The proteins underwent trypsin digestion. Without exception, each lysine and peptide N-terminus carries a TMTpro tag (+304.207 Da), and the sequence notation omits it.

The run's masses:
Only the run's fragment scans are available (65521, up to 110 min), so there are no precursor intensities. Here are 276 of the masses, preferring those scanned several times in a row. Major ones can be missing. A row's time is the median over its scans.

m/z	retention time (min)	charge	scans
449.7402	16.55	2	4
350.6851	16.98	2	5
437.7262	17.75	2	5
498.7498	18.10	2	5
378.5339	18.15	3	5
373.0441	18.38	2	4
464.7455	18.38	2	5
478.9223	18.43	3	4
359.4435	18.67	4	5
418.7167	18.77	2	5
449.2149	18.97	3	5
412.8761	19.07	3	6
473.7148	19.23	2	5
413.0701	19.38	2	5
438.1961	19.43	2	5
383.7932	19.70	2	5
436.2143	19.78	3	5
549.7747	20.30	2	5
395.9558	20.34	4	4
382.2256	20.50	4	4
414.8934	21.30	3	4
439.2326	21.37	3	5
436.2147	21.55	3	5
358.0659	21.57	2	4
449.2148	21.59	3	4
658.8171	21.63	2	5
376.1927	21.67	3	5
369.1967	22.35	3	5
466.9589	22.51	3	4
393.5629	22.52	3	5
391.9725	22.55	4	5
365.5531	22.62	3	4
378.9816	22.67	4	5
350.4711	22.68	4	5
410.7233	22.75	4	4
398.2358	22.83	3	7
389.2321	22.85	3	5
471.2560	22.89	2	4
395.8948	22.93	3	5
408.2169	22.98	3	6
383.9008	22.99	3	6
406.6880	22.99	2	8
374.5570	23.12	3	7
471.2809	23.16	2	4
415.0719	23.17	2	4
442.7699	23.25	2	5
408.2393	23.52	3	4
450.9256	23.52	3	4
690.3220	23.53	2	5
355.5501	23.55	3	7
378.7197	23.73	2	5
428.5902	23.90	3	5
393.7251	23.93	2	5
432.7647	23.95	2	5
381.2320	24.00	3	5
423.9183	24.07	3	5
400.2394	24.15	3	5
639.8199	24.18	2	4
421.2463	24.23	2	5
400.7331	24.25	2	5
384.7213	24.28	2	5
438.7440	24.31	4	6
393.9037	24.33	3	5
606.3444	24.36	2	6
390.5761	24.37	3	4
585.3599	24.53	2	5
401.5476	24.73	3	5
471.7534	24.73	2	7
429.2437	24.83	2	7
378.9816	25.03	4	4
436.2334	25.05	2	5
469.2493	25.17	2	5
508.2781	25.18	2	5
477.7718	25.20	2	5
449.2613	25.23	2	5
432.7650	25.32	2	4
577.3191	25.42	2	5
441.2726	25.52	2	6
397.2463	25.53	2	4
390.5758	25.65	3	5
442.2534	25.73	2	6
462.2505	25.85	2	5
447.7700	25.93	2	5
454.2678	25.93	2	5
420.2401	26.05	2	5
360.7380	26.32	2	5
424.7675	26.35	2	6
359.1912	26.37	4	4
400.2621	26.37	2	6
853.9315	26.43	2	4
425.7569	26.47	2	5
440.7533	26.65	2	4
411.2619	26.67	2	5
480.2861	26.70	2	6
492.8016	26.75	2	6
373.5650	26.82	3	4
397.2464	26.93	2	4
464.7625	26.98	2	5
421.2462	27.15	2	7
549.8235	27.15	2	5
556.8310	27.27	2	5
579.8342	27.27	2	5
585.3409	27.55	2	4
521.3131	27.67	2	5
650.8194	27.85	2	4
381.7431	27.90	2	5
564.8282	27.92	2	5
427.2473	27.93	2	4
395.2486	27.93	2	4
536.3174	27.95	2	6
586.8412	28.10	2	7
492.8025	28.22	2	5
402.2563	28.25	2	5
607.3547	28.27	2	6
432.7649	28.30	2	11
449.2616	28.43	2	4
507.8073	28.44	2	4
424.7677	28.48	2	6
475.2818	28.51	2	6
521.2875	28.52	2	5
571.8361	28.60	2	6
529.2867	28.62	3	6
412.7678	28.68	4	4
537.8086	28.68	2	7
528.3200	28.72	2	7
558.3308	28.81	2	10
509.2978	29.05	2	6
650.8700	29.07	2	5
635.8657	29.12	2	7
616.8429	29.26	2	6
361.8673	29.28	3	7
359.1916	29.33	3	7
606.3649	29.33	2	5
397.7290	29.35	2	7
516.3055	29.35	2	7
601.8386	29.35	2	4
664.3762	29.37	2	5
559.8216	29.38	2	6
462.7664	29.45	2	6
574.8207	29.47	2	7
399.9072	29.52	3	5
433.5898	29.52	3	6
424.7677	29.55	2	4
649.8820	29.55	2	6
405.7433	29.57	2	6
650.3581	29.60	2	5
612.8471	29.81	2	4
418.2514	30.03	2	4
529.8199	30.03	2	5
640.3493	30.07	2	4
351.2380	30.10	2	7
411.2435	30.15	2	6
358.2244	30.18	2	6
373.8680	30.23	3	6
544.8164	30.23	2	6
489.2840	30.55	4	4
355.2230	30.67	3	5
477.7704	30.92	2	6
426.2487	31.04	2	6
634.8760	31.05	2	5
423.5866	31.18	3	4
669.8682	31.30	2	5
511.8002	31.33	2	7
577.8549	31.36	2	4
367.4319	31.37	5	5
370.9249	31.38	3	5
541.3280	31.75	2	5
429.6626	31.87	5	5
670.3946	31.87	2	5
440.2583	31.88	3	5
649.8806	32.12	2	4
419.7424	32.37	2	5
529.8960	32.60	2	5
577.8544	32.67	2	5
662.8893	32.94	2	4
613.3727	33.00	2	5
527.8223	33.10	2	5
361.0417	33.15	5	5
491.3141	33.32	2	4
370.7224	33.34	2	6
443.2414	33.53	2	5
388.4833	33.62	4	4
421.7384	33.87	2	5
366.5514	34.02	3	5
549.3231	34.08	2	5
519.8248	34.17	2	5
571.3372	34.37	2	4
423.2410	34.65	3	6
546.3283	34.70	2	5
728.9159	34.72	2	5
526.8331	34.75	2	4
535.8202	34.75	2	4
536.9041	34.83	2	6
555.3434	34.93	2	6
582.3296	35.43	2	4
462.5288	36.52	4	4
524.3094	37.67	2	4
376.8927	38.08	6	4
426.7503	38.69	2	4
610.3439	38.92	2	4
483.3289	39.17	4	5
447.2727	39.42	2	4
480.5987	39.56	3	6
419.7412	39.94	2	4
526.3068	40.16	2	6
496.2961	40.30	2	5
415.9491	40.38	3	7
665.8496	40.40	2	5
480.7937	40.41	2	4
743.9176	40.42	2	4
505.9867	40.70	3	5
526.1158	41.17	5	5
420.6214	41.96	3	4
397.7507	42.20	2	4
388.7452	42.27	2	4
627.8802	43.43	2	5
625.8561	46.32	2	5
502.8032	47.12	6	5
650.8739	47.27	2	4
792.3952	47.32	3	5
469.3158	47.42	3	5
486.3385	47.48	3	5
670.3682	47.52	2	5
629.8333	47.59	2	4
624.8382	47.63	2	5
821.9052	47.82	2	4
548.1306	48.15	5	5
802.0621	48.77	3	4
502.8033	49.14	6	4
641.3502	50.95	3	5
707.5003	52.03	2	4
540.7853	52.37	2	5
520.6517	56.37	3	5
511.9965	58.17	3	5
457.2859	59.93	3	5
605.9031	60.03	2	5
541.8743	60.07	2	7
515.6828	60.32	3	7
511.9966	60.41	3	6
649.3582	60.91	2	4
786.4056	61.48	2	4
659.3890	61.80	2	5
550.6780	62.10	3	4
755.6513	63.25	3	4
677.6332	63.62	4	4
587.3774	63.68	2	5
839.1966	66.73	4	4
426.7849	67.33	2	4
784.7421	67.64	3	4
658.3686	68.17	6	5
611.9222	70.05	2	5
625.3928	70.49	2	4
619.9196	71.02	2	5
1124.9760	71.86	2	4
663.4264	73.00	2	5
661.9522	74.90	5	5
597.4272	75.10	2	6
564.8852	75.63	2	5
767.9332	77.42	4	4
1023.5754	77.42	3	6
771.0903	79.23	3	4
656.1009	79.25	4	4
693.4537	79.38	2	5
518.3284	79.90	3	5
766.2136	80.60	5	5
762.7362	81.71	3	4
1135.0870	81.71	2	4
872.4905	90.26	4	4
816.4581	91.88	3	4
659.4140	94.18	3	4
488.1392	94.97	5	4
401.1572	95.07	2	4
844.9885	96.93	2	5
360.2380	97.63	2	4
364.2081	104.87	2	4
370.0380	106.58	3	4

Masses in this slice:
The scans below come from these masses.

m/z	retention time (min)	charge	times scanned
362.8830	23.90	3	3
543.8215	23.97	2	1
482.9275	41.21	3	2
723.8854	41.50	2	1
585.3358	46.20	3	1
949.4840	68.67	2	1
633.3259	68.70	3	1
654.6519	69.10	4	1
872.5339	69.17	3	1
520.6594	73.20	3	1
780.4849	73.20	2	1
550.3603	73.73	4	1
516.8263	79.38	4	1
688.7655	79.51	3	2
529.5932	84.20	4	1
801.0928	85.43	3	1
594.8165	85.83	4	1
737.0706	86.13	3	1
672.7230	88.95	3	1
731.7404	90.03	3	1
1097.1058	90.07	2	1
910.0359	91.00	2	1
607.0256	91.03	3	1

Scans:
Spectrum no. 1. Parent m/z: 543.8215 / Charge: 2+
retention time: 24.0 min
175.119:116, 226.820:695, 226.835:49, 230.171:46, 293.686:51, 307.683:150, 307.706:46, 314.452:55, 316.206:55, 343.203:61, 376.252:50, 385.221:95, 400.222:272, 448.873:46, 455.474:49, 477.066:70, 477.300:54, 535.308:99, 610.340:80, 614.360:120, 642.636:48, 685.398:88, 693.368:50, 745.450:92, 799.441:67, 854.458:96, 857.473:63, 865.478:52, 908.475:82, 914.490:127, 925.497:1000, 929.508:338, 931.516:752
Best candidate: ATHANIR (confidence 99%)
Marked peaks: y1 175.119; b4^2+ 343.203; b1 376.252; y3-NH3 385.221; b5^2+ 400.222; b2 477.300; precursor-NH3^2+ 535.308; y5 610.340; b3 614.360; b4 685.398; b5 799.441

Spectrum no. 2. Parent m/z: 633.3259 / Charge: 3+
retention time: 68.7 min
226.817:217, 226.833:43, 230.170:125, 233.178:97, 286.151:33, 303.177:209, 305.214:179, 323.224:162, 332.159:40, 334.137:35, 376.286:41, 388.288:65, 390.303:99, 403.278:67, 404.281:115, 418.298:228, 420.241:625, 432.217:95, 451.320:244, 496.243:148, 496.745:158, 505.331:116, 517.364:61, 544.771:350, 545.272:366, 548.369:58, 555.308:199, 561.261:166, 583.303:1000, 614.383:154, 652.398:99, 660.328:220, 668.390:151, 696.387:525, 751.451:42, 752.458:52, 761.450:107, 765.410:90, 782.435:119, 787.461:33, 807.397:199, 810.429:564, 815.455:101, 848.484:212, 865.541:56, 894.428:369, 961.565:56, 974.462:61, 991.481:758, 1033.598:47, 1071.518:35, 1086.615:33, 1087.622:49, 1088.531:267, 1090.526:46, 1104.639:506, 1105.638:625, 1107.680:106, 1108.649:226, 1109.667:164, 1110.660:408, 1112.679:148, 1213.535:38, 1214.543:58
Best candidate: DYINPPSFVEEQR (confidence 99%)
Marked peaks: y2-NH3 286.151; y2 303.177; tag ion 305.214; PSF internal 332.159; b1 420.241; y3 432.217; y8^2+ 496.243; y8^2+ iso1 496.745; y9^2+ 544.771; y9^2+ iso1 545.272; a2 555.308; y4 561.261; b2 583.303; y5 660.328; a3 668.390; b3 696.387; a4 782.435; y6 807.397; b4 810.429; y7 894.428; y8-NH3 974.462; y8 991.481; y9 1088.531

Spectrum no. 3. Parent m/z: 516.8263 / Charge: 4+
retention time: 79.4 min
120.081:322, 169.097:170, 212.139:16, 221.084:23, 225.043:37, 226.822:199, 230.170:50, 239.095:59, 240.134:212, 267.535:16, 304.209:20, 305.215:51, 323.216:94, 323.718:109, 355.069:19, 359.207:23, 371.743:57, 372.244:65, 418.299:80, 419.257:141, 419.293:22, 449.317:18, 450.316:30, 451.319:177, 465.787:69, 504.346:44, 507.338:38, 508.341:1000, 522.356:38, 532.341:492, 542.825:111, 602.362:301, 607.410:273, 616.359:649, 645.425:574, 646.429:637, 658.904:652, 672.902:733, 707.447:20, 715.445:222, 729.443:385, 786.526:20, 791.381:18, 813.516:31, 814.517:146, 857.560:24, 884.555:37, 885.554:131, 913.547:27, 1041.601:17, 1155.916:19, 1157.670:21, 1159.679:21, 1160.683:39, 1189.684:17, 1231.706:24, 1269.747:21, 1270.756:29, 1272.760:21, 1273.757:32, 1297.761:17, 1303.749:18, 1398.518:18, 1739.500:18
Best candidate: IGAEVRPGFILVGK (confidence 95%)
Marked peaks: immonium F 120.081; y3^2+ 304.209; tag ion 305.215; b1 418.299; y1 451.319; b6^2+ 465.787; y2 508.341; b8^2+ 542.825; y3 607.410; b9^2+ 616.359; b10^2+ 672.902; b11^2+ 729.443; b6-NH3 913.547; b9 1231.706

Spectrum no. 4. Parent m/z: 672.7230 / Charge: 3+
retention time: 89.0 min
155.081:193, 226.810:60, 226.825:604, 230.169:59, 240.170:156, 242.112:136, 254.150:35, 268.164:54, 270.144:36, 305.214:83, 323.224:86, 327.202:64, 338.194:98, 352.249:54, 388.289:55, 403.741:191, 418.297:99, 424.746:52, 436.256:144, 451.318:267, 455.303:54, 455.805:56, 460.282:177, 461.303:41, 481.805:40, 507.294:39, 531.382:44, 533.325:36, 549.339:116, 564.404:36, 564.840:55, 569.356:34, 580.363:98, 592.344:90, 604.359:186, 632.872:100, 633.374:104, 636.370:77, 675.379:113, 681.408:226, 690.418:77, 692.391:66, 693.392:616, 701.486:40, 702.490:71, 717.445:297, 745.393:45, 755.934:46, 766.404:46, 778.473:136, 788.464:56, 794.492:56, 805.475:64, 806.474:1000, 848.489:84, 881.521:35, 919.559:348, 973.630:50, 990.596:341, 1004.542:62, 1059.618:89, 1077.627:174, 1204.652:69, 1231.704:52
Best candidate: IDAIMSSLSITEK (confidence 99%)
Marked peaks: tag ion 305.214; b1 418.297; y1 451.318; b2 533.325; y2 580.363; b3 604.359; y3 681.408; b4 717.445; y4 794.492; b5 848.489; y5 881.521; b7-H2O 1004.542; b9-H2O 1204.652

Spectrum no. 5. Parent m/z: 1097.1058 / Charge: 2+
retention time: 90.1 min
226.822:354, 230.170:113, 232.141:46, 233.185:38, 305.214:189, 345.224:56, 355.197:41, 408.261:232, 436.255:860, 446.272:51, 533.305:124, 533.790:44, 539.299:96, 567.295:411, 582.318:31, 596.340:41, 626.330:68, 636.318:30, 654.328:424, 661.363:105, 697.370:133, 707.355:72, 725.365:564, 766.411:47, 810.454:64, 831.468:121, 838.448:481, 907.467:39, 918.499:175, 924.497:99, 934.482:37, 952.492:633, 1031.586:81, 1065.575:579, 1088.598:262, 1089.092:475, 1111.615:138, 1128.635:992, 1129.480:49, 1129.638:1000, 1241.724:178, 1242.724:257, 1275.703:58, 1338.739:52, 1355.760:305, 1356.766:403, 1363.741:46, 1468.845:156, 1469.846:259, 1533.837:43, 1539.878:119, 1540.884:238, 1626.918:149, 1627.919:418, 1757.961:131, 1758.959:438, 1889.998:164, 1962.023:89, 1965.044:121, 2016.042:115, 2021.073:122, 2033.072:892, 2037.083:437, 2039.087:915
Best candidate: MMSALNLPLSGIQSTLGR (confidence 99%)
Marked peaks: y2 232.141; tag ion 305.214; y3 345.224; PLSG internal 355.197; a1 408.261; b1 436.255; y4 446.272; y5 533.305; a2 539.299; b2 567.295; PLSGIQ internal 596.340; a3 626.330; b3-H2O 636.318; b3 654.328; y6 661.363; a4 697.370; b4-H2O 707.355; b4 725.365; a5 810.454; y8 831.468; b5 838.448; y9 918.499; a6 924.497; b6-H2O 934.482; b6 952.492; y10 1031.586; b7 1065.575; precursor-NH3^2+ 1088.598; precursor-NH3^2+ iso1 1089.092; y11-NH3 1111.615; y11 1128.635; y11 iso1 1129.638; y12 1241.724; y12 iso1 1242.724; b9 1275.703; y13-NH3 1338.739; y13 1355.760; y13 iso1 1356.766; y14 1468.845; y14 iso1 1469.846; y15 1539.878; y16 1626.918; y17 1757.961

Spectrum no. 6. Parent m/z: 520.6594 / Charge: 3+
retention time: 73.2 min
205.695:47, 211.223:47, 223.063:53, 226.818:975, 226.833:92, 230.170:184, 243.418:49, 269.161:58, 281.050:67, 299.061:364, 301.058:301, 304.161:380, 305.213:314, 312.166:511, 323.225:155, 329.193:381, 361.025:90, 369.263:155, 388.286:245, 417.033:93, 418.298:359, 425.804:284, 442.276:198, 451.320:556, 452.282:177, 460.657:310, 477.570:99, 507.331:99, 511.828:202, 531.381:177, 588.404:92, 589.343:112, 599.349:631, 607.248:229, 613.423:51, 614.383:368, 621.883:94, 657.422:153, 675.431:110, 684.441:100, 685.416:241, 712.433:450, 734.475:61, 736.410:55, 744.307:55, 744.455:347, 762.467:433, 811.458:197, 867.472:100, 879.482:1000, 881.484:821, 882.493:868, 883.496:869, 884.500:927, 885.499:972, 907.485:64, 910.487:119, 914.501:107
Best candidate: LLGSSIAYK (confidence 99%)
Marked peaks: tag ion 305.213; b1 418.298; y1 451.320; b2 531.381; b3 588.404; y2 614.383; b4-H2O 657.422; b4 675.431; y3 685.416; a5 734.475; b5-H2O 744.455; b5 762.467

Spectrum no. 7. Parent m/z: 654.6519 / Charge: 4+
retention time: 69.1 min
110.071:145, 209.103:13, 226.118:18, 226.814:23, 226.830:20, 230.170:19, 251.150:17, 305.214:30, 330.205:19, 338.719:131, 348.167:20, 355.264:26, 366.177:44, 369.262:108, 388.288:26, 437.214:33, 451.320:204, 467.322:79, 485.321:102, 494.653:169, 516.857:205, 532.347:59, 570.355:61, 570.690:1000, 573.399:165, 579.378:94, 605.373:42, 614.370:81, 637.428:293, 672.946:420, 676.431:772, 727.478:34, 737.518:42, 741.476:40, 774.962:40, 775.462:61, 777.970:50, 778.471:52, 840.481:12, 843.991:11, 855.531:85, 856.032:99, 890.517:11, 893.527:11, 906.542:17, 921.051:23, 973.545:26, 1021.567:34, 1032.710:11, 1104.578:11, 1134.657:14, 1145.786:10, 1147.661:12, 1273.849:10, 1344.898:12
Best candidate: KPVVLQAHLDMVPQK (confidence 99%)
Marked peaks: immonium H 110.071; AH internal 209.103; PQ internal 226.118; HL internal 251.150; tag ion 305.214; y3-NH3^2+ 330.205; y3^2+ 338.719; HLD internal 366.177; b1^2+ 369.262; AHLD internal 437.214; y1 451.320; b3^2+ 467.322; b8^3+ 494.653; b4^2+ 516.857; b9^3+ 532.347; b10^3+ 570.690; b5^2+ 573.399; y2 579.378; b11^3+ 614.370; b6^2+ 637.428; b7^2+ 672.946; y3 676.431; b1 737.518; b8^2+ 741.476; b10^2+ 855.531; b10^2+ iso1 856.032; y5 906.542; b11^2+ 921.051; y6 1021.567; b4 1032.710; y7 1134.657; b5 1145.786; b6 1273.849

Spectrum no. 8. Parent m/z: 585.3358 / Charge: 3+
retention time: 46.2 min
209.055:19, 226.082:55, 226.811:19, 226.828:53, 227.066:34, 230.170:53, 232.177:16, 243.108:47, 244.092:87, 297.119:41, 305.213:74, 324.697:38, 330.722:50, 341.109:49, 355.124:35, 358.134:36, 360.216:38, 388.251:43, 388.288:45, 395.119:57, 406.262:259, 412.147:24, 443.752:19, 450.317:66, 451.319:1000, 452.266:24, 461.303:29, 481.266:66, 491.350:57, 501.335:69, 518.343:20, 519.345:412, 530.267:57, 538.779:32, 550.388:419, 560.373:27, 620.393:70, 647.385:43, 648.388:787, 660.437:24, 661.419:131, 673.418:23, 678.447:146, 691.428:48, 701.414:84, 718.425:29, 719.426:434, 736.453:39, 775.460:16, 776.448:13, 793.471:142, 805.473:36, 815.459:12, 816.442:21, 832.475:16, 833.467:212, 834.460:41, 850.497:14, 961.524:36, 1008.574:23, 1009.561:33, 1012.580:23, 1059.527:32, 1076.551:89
Best candidate: TIEANQDQVK (confidence 99%)
Marked peaks: NQ internal 243.108; QD internal 244.092; tag ion 305.213; NQD internal 358.134; b1 406.262; y1 451.319; y5-H2O^2+ 452.266; a2 491.350; b2-H2O 501.335; b2 519.345; y2 550.388; a3 620.393; b3 648.388; y3-H2O 660.437; y3-NH3 661.419; y3 678.447; a4 691.428; b4-H2O 701.414; b4 719.426; y4-H2O 775.460; y4-NH3 776.448; y4 793.471; a5 805.473; b5-H2O 815.459; b5-NH3 816.442; b5 833.467; b6 961.524; b7-NH3 1059.527; b7 1076.551

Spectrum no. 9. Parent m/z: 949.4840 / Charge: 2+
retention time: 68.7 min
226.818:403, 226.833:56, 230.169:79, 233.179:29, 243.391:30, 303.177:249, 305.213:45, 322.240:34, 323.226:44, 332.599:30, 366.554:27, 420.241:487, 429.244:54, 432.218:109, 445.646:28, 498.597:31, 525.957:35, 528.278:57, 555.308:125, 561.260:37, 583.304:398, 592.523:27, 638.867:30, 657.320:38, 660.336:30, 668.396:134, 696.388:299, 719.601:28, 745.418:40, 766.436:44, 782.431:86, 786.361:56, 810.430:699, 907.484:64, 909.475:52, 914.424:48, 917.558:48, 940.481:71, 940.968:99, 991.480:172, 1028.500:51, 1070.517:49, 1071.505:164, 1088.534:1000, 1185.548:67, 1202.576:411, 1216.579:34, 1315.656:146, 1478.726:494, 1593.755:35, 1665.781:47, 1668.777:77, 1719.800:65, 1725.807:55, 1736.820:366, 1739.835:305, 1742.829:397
The same neutral mass as scan 2, in a different charge state and at about the same time. Recurring here: scan 2's b3, b4, y2, y3, y4, y5, y8 and y9.
Best candidate: DYINPPSFVEEQR (confidence 99%)
Marked peaks: y2 303.177; tag ion 305.213; b1 420.241; y3 432.218; PPSFV internal 528.278; a2 555.308; y4 561.260; b2 583.304; PPSFVE internal 657.320; y5 660.336; a3 668.396; b3 696.388; a4 782.431; b4 810.430; b5 907.484; precursor-H2O^2+ 940.481; precursor-NH3^2+ 940.968; y8 991.480; y9-H2O 1070.517; y9-NH3 1071.505; y9 1088.534; y10-NH3 1185.548; y10 1202.576; y11 1315.656; y12 1478.726

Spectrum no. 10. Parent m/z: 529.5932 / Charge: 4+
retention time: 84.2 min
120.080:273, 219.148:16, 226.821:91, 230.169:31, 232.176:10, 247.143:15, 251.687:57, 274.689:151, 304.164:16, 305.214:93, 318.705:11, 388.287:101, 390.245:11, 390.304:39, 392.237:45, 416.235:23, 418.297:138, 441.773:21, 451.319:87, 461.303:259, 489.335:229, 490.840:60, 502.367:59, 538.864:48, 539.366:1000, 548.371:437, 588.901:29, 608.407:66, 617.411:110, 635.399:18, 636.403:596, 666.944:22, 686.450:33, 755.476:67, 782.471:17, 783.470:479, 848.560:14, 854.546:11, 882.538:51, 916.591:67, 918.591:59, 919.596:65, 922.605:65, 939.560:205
Best candidate: IAFFVGVPKPK (confidence 99%)
Marked peaks: immonium F 120.080; FV-CO internal 219.148; FV internal 247.143; y2^2+ 274.689; FVG internal 304.164; tag ion 305.214; a1 390.304; b1 418.297; y1 451.319; b2 489.335; y3^2+ 490.840; y4^2+ 539.366; y2 548.371; y5^2+ 588.901; a3 608.407; y6^2+ 617.411; b3 636.403; y7^2+ 666.944; GVPK internal 686.450; a4 755.476; b4 783.470; a5 854.546; b5 882.538; b6 939.560

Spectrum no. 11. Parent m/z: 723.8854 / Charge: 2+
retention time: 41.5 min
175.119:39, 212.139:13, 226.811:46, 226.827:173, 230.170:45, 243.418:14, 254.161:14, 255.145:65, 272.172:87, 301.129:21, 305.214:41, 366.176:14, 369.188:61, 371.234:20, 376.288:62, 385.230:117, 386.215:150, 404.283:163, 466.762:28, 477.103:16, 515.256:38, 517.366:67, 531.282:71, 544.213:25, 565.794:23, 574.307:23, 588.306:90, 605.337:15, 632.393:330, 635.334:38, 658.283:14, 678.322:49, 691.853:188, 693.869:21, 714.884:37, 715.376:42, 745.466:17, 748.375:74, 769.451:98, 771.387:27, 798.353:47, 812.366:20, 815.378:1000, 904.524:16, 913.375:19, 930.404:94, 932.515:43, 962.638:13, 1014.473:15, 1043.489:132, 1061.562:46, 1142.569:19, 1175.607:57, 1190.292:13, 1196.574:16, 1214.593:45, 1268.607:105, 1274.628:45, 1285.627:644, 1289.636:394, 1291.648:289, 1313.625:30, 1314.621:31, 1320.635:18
Best candidate: VIDHYENPR (confidence 99%)
Marked peaks: y1 175.119; y2-H2O 254.161; y2-NH3 255.145; y2 272.172; HY internal 301.129; tag ion 305.214; IDH internal 366.176; y3-NH3 369.188; a1 376.288; b4^2+ 385.230; y3 386.215; b1 404.283; b5^2+ 466.762; y4 515.256; b2 517.366; b6^2+ 531.282; HYEN internal 544.213; b7^2+ 588.306; b3 632.393; y5 678.322; precursor-H2O^2+ 714.884; precursor-NH3^2+ 715.376; b4 769.451; y6-NH3 798.353; y6 815.378; a5 904.524; y7-NH3 913.375; y7 930.404; b5 932.515; y8 1043.489; b6 1061.562; b7 1175.607

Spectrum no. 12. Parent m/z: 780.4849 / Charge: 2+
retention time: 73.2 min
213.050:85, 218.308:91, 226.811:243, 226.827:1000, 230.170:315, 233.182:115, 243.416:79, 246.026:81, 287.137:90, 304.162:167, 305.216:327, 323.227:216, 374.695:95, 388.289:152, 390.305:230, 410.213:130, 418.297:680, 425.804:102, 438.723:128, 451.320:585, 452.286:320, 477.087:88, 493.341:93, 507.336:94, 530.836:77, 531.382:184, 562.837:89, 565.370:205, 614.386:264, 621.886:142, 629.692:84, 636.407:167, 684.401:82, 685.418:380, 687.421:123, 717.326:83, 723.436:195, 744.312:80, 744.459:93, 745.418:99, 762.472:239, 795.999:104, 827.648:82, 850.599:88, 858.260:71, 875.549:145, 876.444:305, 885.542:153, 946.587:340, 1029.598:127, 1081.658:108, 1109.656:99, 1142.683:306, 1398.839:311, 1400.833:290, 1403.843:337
The same neutral mass as scan 6, at another charge and at about the same time. The peaks in common include scan 6's b1, b2, b5, y1, y2 and y3.
Best candidate: LLGSSIAYK (confidence 99%)
Marked peaks: tag ion 305.216; a1 390.305; b1 418.297; y1 451.320; b2 531.382; y8-H2O^2+ 562.837; y2 614.386; y3 685.418; b5-H2O 744.459; b5 762.472; b6 875.549; y5 885.542; b7 946.587; y7 1029.598; a8 1081.658; b8 1109.656; y8 1142.683

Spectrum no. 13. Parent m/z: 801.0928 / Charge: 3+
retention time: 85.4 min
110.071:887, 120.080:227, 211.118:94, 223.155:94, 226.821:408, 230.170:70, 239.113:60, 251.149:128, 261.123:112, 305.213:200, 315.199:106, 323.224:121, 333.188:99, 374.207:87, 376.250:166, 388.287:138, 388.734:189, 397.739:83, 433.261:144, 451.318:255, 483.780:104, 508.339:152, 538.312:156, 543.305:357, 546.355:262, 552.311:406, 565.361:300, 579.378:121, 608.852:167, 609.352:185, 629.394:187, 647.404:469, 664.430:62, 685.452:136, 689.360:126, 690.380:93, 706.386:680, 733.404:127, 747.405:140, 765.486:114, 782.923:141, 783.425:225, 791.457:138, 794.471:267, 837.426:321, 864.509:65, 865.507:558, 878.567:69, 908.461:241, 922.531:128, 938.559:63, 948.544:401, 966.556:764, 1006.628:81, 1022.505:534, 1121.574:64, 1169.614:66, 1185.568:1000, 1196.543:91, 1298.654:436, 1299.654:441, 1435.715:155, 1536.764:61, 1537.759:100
Best candidate: AGITFATHLYNAMPYITGR (confidence 99%)
Marked peaks: immonium H 110.071; immonium F 120.080; TH-CO internal 211.118; HL-CO internal 223.155; TH internal 239.113; HL internal 251.149; PY internal 261.123; tag ion 305.213; y3 333.188; PYI internal 374.207; b1 376.250; b8-H2O^2+ 543.305; b3 546.355; b8^2+ 552.311; b9^2+ 608.852; b9^2+ iso1 609.352; b4-H2O 629.394; b4 647.404; y6-NH3 689.360; b10^2+ 690.380; y6 706.386; b11^2+ 747.405; b12^2+ 782.923; b12^2+ iso1 783.425; b5 794.471; y7 837.426; b6 865.507; y8 908.461; a7 938.559; b7-H2O 948.544; b7 966.556; y9 1022.505; y10 1185.568; y11 1298.654; y11 iso1 1299.654; y12 1435.715; y13 1536.764; y13 iso1 1537.759
Looks chimeric with: LAYLLQYQNSIPADGK, 3+, precursor 801.46. Ions: y1 451.318; y2 508.339; b4 765.486; y5 791.457; b5 878.567; b6 1006.628

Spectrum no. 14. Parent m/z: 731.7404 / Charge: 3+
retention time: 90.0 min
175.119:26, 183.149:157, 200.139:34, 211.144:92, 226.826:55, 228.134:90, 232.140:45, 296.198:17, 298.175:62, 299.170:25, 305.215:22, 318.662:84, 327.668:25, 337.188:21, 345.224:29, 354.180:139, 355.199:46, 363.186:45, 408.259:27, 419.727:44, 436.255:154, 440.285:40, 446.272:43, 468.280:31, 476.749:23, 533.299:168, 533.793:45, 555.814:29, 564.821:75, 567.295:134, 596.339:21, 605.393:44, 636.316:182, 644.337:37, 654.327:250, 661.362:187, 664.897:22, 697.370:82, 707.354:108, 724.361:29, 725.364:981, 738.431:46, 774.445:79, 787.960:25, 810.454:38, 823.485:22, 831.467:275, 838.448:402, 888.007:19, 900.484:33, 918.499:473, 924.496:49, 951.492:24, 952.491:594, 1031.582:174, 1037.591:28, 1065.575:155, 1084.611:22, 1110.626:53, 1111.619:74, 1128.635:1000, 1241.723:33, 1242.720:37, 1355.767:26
Same neutral mass as scan 5, in a different charge state and at about the same time. Recurring here: that scan's y5, y6, y8, y9, y10, y11, y12 and y13.
Best candidate: MMSALNLPLSGIQSTLGR (confidence 99%)
Marked peaks: y1 175.119; LP-CO internal 183.149; LN-CO internal 200.139; LP internal 211.144; LN internal 228.134; y2 232.140; PLS internal 298.175; ALN internal 299.170; tag ion 305.215; y3 345.224; PLSG internal 355.199; a1 408.259; b1 436.255; y4 446.272; PLSGI internal 468.280; y5 533.299; y11-H2O^2+ 555.814; y11^2+ 564.821; b2 567.295; PLSGIQ internal 596.339; b3-H2O 636.316; y6-NH3 644.337; b3 654.327; y6 661.362; a4 697.370; b4-H2O 707.354; b4 725.364; y7 774.445; a5 810.454; y8 831.467; b5 838.448; y9-H2O 900.484; y9 918.499; a6 924.496; b6 952.491; y10 1031.582; b7 1065.575; y11-H2O 1110.626; y11-NH3 1111.619; y11 1128.635; y12 1241.723; y12 iso1 1242.720; y13 1355.767

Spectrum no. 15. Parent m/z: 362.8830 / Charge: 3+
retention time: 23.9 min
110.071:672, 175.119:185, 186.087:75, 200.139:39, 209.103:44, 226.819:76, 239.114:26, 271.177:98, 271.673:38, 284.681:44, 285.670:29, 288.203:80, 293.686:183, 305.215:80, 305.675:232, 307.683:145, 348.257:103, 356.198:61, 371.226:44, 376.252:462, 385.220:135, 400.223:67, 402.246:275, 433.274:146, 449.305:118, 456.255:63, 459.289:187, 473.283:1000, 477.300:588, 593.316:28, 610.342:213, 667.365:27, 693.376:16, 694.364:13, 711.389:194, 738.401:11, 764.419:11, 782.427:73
The same neutral mass as scan 1, at another charge and at about the same time. Recurring here: that scan's b1, b2, b5^2+, y1 and y5.
Best candidate: ATHANIR (confidence 99%)
Marked peaks: immonium H 110.071; y1 175.119; AN internal 186.087; HA internal 209.103; TH internal 239.114; y2-NH3 271.177; y2 288.203; tag ion 305.215; y5^2+ 305.675; b3^2+ 307.683; a1 348.257; y6^2+ 356.198; b1 376.252; y3-NH3 385.220; b5^2+ 400.223; y3 402.246; a2 449.305; y4-NH3 456.255; b2-H2O 459.289; y4 473.283; b2 477.300; y5-NH3 593.316; y5 610.342; y6-H2O 693.376; y6-NH3 694.364; y6 711.389

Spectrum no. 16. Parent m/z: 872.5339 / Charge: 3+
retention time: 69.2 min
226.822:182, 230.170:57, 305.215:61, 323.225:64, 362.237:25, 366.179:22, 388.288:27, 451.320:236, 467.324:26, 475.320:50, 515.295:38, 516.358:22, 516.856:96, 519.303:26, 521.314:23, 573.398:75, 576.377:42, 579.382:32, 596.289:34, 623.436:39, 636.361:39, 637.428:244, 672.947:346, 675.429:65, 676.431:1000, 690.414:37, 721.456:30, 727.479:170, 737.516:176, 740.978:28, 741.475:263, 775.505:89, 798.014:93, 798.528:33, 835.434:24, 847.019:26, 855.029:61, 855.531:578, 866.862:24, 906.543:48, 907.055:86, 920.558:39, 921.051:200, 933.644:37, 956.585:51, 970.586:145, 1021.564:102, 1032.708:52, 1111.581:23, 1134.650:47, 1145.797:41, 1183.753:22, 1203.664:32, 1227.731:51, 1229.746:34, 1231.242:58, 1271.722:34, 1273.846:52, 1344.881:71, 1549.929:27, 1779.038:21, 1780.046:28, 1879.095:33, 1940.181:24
Same neutral mass as scan 7, at another charge and at about the same time. The peaks in common include that scan's b10^2+, b11^2+, y1, y2, y3, y5, y6 and y7.
Best candidate: KPVVLQAHLDMVPQK (confidence 99%)
Marked peaks: tag ion 305.215; HLD internal 366.179; y1 451.320; b3^2+ 467.324; b4^2+ 516.856; b5^2+ 573.398; y2 579.382; y8^2+ 636.361; b6^2+ 637.428; b7^2+ 672.947; y3 676.431; b1 737.516; b8^2+ 741.475; y4 775.505; b9^2+ 798.014; b10-NH3^2+ 847.019; b10^2+ 855.531; precursor-NH3^3+ 866.862; y5 906.543; b11^2+ 921.051; b3 933.644; b12^2+ 970.586; y6 1021.564; b4 1032.708; y7 1134.650; b5 1145.797; y8 1271.722; b6 1273.846; b7 1344.881; y14 1879.095; b12 1940.181

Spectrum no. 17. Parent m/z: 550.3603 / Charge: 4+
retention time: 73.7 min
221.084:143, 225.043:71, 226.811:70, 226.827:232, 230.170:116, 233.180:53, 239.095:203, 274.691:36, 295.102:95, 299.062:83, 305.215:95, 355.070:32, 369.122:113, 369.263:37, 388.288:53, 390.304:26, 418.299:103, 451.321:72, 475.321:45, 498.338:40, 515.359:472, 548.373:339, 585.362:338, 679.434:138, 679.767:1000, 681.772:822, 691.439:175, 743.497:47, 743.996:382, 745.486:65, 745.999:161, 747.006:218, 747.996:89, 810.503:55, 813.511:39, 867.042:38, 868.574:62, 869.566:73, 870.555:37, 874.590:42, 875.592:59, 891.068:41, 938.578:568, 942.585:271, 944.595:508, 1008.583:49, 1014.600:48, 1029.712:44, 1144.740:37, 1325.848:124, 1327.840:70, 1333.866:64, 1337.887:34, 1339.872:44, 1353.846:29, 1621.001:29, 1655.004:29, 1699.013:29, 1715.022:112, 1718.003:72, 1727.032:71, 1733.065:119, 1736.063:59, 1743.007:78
Best candidate: LGFKDVLIRPK (confidence 99%)
Marked peaks: y2^2+ 274.691; tag ion 305.215; a1 390.304; b1 418.299; y1 451.321; b2 475.321; y6^2+ 515.359; y2 548.373; b5^2+ 585.362; b7^2+ 691.439; y10^2+ 891.068; y6 1029.712; y7 1144.740

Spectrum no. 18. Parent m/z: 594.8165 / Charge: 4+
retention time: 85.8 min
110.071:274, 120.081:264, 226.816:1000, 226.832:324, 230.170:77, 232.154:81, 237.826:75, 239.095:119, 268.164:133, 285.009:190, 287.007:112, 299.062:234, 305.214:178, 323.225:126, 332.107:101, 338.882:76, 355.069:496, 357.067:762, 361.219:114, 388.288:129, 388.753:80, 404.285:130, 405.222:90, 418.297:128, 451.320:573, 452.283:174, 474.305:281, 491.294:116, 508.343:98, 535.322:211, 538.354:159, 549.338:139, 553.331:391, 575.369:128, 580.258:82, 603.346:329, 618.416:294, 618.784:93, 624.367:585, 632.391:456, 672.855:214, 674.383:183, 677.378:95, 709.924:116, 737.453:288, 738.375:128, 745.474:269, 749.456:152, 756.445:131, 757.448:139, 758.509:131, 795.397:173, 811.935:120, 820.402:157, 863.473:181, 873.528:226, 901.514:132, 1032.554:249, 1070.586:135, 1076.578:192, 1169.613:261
Best candidate: FTALFDAHHMNIAELVSR (confidence 99%)
Marked peaks: immonium H 110.071; immonium F 120.081; tag ion 305.214; y3 361.219; b1 452.283; y4 474.305; b2-H2O 535.322; b2 553.331; y5 603.346; b3 624.367; b9^2+ 672.855; y6 674.383; b4 737.453; b10^2+ 738.375; b11^2+ 795.397; y14^2+ 820.402; y8 901.514; y9 1032.554; b7 1070.586; y10 1169.613

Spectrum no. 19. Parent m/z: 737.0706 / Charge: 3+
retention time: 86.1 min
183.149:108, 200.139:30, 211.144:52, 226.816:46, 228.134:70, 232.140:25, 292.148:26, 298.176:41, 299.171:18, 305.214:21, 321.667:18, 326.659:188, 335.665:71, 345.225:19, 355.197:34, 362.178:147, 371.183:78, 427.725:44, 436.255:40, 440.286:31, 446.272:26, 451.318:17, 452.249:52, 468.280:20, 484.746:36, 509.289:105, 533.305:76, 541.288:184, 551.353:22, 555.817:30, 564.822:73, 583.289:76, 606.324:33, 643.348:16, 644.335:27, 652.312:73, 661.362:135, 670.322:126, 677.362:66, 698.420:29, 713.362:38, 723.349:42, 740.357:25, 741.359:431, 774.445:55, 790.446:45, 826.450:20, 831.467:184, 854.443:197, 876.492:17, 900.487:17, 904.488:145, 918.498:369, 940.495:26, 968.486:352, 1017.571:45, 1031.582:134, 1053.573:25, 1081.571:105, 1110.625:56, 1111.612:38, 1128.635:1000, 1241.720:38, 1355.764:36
Relative to scan 14, the neutral mass is about 15.99 Da heavier. The peaks in common include that scan's y7, y8, y9, y10, y11, y11^2+, y12 and y13. Shifted by that mass: scan 14's b2 to 583.289, b3 to 670.322, b4 to 741.359, b5 to 854.443, b6 to 968.486.
Best candidate: MM[Oxidation]SALNLPLSGIQSTLGR (confidence 55%) or M[Oxidation]MSALNLPLSGIQSTLGR (confidence 45%)
Marked peaks under the best match: LP-CO internal 183.149; LN-CO internal 200.139; LP internal 211.144; LN internal 228.134; y2 232.140; PLS internal 298.176; ALN internal 299.171; tag ion 305.214; y3 345.225; PLSG internal 355.197; b1 436.255; y4 446.272; PLSGI internal 468.280; y5 533.305; y11-H2O^2+ 555.817; y11^2+ 564.822; b2 583.289; b3-CH4SO 606.324; y6-H2O 643.348; y6-NH3 644.335; b3-H2O 652.312; y6 661.362; b3 670.322; b4-CH4SO 677.362; a4 713.362; b4-H2O 723.349; b4 741.359; y7 774.445; b5-CH4SO 790.446; a5 826.450; y8 831.467; b5 854.443; y9-H2O 900.487; b6-CH4SO 904.488; y9 918.498; a6 940.495; b6 968.486; b7-CH4SO 1017.571; y10 1031.582; a7 1053.573; b7 1081.571; y11-H2O 1110.625; y11-NH3 1111.612; y11 1128.635; y12 1241.720; y13 1355.764

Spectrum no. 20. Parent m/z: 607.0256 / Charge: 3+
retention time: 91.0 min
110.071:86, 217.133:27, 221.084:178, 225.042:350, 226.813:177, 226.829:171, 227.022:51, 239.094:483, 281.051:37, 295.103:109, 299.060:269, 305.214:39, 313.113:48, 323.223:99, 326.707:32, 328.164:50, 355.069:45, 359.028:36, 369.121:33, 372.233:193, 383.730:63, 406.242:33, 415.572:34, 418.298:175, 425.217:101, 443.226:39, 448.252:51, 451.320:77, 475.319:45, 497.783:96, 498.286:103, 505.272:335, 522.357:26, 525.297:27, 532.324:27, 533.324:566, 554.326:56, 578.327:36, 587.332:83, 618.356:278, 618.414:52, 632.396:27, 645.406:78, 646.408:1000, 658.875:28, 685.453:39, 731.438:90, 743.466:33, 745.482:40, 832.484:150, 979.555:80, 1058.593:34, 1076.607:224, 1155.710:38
Best candidate: IDLPPFTLIGATTR (confidence 99%)
Marked peaks: tag ion 305.214; b1 418.298; PPFT internal 443.226; y4 448.252; y5 505.272; b2 533.324; y11-H2O^2+ 578.327; y11^2+ 587.332; y6 618.356; a3 618.414; b3 646.408; y7 731.438; b4 743.466; y8 832.484; y9 979.555; y10-H2O 1058.593; y10 1076.607

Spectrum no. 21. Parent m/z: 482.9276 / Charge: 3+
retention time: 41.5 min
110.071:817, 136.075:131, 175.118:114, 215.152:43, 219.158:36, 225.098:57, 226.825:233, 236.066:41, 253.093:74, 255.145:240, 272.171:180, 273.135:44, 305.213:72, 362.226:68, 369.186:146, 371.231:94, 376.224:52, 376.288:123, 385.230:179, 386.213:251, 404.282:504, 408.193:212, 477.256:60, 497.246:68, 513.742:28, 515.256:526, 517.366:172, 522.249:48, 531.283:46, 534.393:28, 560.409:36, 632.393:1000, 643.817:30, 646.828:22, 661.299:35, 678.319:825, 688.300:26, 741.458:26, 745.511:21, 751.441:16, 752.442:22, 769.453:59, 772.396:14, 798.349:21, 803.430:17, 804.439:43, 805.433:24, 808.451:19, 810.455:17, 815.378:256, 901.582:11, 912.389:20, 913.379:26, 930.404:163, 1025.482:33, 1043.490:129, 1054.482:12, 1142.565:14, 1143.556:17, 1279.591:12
Same neutral mass as scan 11, at another charge and at about the same time. The peaks in common include that scan's y1, y2, y3, y4, y5, y6, y7 and y8.
Best candidate: VIDHYENPR (confidence 99%)
Marked peaks: immonium H 110.071; immonium Y 136.075; y1 175.118; DH-CO internal 225.098; DH internal 253.093; y2-NH3 255.145; y2 272.171; tag ion 305.213; y3-NH3 369.186; b4-H2O^2+ 376.224; a1 376.288; b4^2+ 385.230; y3 386.213; b1 404.282; y6^2+ 408.193; y4-H2O 497.246; y4 515.256; b2 517.366; y8^2+ 522.249; b6^2+ 531.283; b3 632.393; y5-NH3 661.299; y5 678.319; a4 741.458; b4-H2O 751.441; b4 769.453; y6-NH3 798.349; y6 815.378; y7-H2O 912.389; y7-NH3 913.379; y7 930.404; y8-H2O 1025.482; y8 1043.490

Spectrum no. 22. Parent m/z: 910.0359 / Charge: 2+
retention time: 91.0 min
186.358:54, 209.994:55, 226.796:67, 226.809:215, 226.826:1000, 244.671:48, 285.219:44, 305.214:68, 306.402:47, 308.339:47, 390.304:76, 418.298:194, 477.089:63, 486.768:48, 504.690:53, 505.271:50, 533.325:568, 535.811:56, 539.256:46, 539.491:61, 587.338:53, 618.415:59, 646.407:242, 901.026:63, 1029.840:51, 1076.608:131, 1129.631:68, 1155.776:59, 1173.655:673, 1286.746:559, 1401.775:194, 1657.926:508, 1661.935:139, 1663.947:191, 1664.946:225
Same neutral mass as scan 20, at another charge and at about the same time. The peaks in common include scan 20's b1, b2, b3, y5, y10 and y11^2+.
Best candidate: IDLPPFTLIGATTR (confidence 90%)
Marked peaks: tag ion 305.214; a1 390.304; b1 418.298; y5 505.271; b2 533.325; y11^2+ 587.338; a3 618.415; b3 646.407; precursor-H2O^2+ 901.026; y10 1076.608; y11 1173.655; y12 1286.746; y13 1401.775

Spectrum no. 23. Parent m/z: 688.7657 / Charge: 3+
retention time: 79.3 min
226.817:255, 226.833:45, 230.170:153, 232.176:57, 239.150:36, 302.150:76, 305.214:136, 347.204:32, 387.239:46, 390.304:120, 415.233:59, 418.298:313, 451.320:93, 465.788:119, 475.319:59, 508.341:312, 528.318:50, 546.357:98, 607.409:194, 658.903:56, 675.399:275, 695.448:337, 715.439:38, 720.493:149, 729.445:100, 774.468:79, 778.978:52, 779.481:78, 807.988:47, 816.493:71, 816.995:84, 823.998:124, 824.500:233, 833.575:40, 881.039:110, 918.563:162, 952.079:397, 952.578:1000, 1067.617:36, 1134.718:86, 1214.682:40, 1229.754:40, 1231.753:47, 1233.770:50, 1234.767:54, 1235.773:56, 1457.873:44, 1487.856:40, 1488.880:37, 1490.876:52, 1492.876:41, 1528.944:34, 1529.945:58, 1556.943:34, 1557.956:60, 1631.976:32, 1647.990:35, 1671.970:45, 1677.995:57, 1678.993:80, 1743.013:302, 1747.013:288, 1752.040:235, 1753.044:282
Same neutral mass as scan 3, in a different charge state and at about the same time. Shared peaks include scan 3's b1, b6^2+, b11^2+, y1, y2 and y3.
Best candidate: IGAEVRPGFILVGK (confidence 99%)
Marked peaks: PGF internal 302.150; tag ion 305.214; a1 390.304; PGFI internal 415.233; b1 418.298; y1 451.320; b6^2+ 465.788; b2 475.319; y2 508.341; PGFIL internal 528.318; b3 546.357; y3 607.409; b4 675.399; y10^2+ 695.448; y4 720.493; b11^2+ 729.445; b5 774.468; b12^2+ 778.978; b12^2+ iso1 779.481; y13^2+ 823.998; y13^2+ iso1 824.500; y5 833.575; b8-NH3 1067.617; y8 1134.718; b9-NH3 1214.682; b11 1457.873; a12 1528.944; a12 iso1 1529.945; b12 1556.943; b12 iso1 1557.956

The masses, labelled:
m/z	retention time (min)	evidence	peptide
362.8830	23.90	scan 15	ATHANIR
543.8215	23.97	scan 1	ATHANIR
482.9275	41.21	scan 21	VIDHYENPR
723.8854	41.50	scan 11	VIDHYENPR
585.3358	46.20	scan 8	TIEANQDQVK
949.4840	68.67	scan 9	DYINPPSFVEEQR
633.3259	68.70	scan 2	DYINPPSFVEEQR
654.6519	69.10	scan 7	KPVVLQAHLDMVPQK
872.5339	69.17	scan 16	KPVVLQAHLDMVPQK
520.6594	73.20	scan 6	LLGSSIAYK
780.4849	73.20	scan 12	LLGSSIAYK
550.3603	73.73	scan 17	LGFKDVLIRPK
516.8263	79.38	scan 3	IGAEVRPGFILVGK
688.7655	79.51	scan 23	IGAEVRPGFILVGK
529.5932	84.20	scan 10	IAFFVGVPKPK
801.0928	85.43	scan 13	AGITFATHLYNAMPYITGR
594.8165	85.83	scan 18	FTALFDAHHMNIAELVSR
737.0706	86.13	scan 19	MM[Oxidation]SALNLPLSGIQSTLGR (site uncertain)
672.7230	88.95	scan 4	IDAIMSSLSITEK
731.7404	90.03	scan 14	MMSALNLPLSGIQSTLGR
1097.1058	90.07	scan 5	MMSALNLPLSGIQSTLGR
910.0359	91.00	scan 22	IDLPPFTLIGATTR
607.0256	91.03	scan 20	IDLPPFTLIGATTR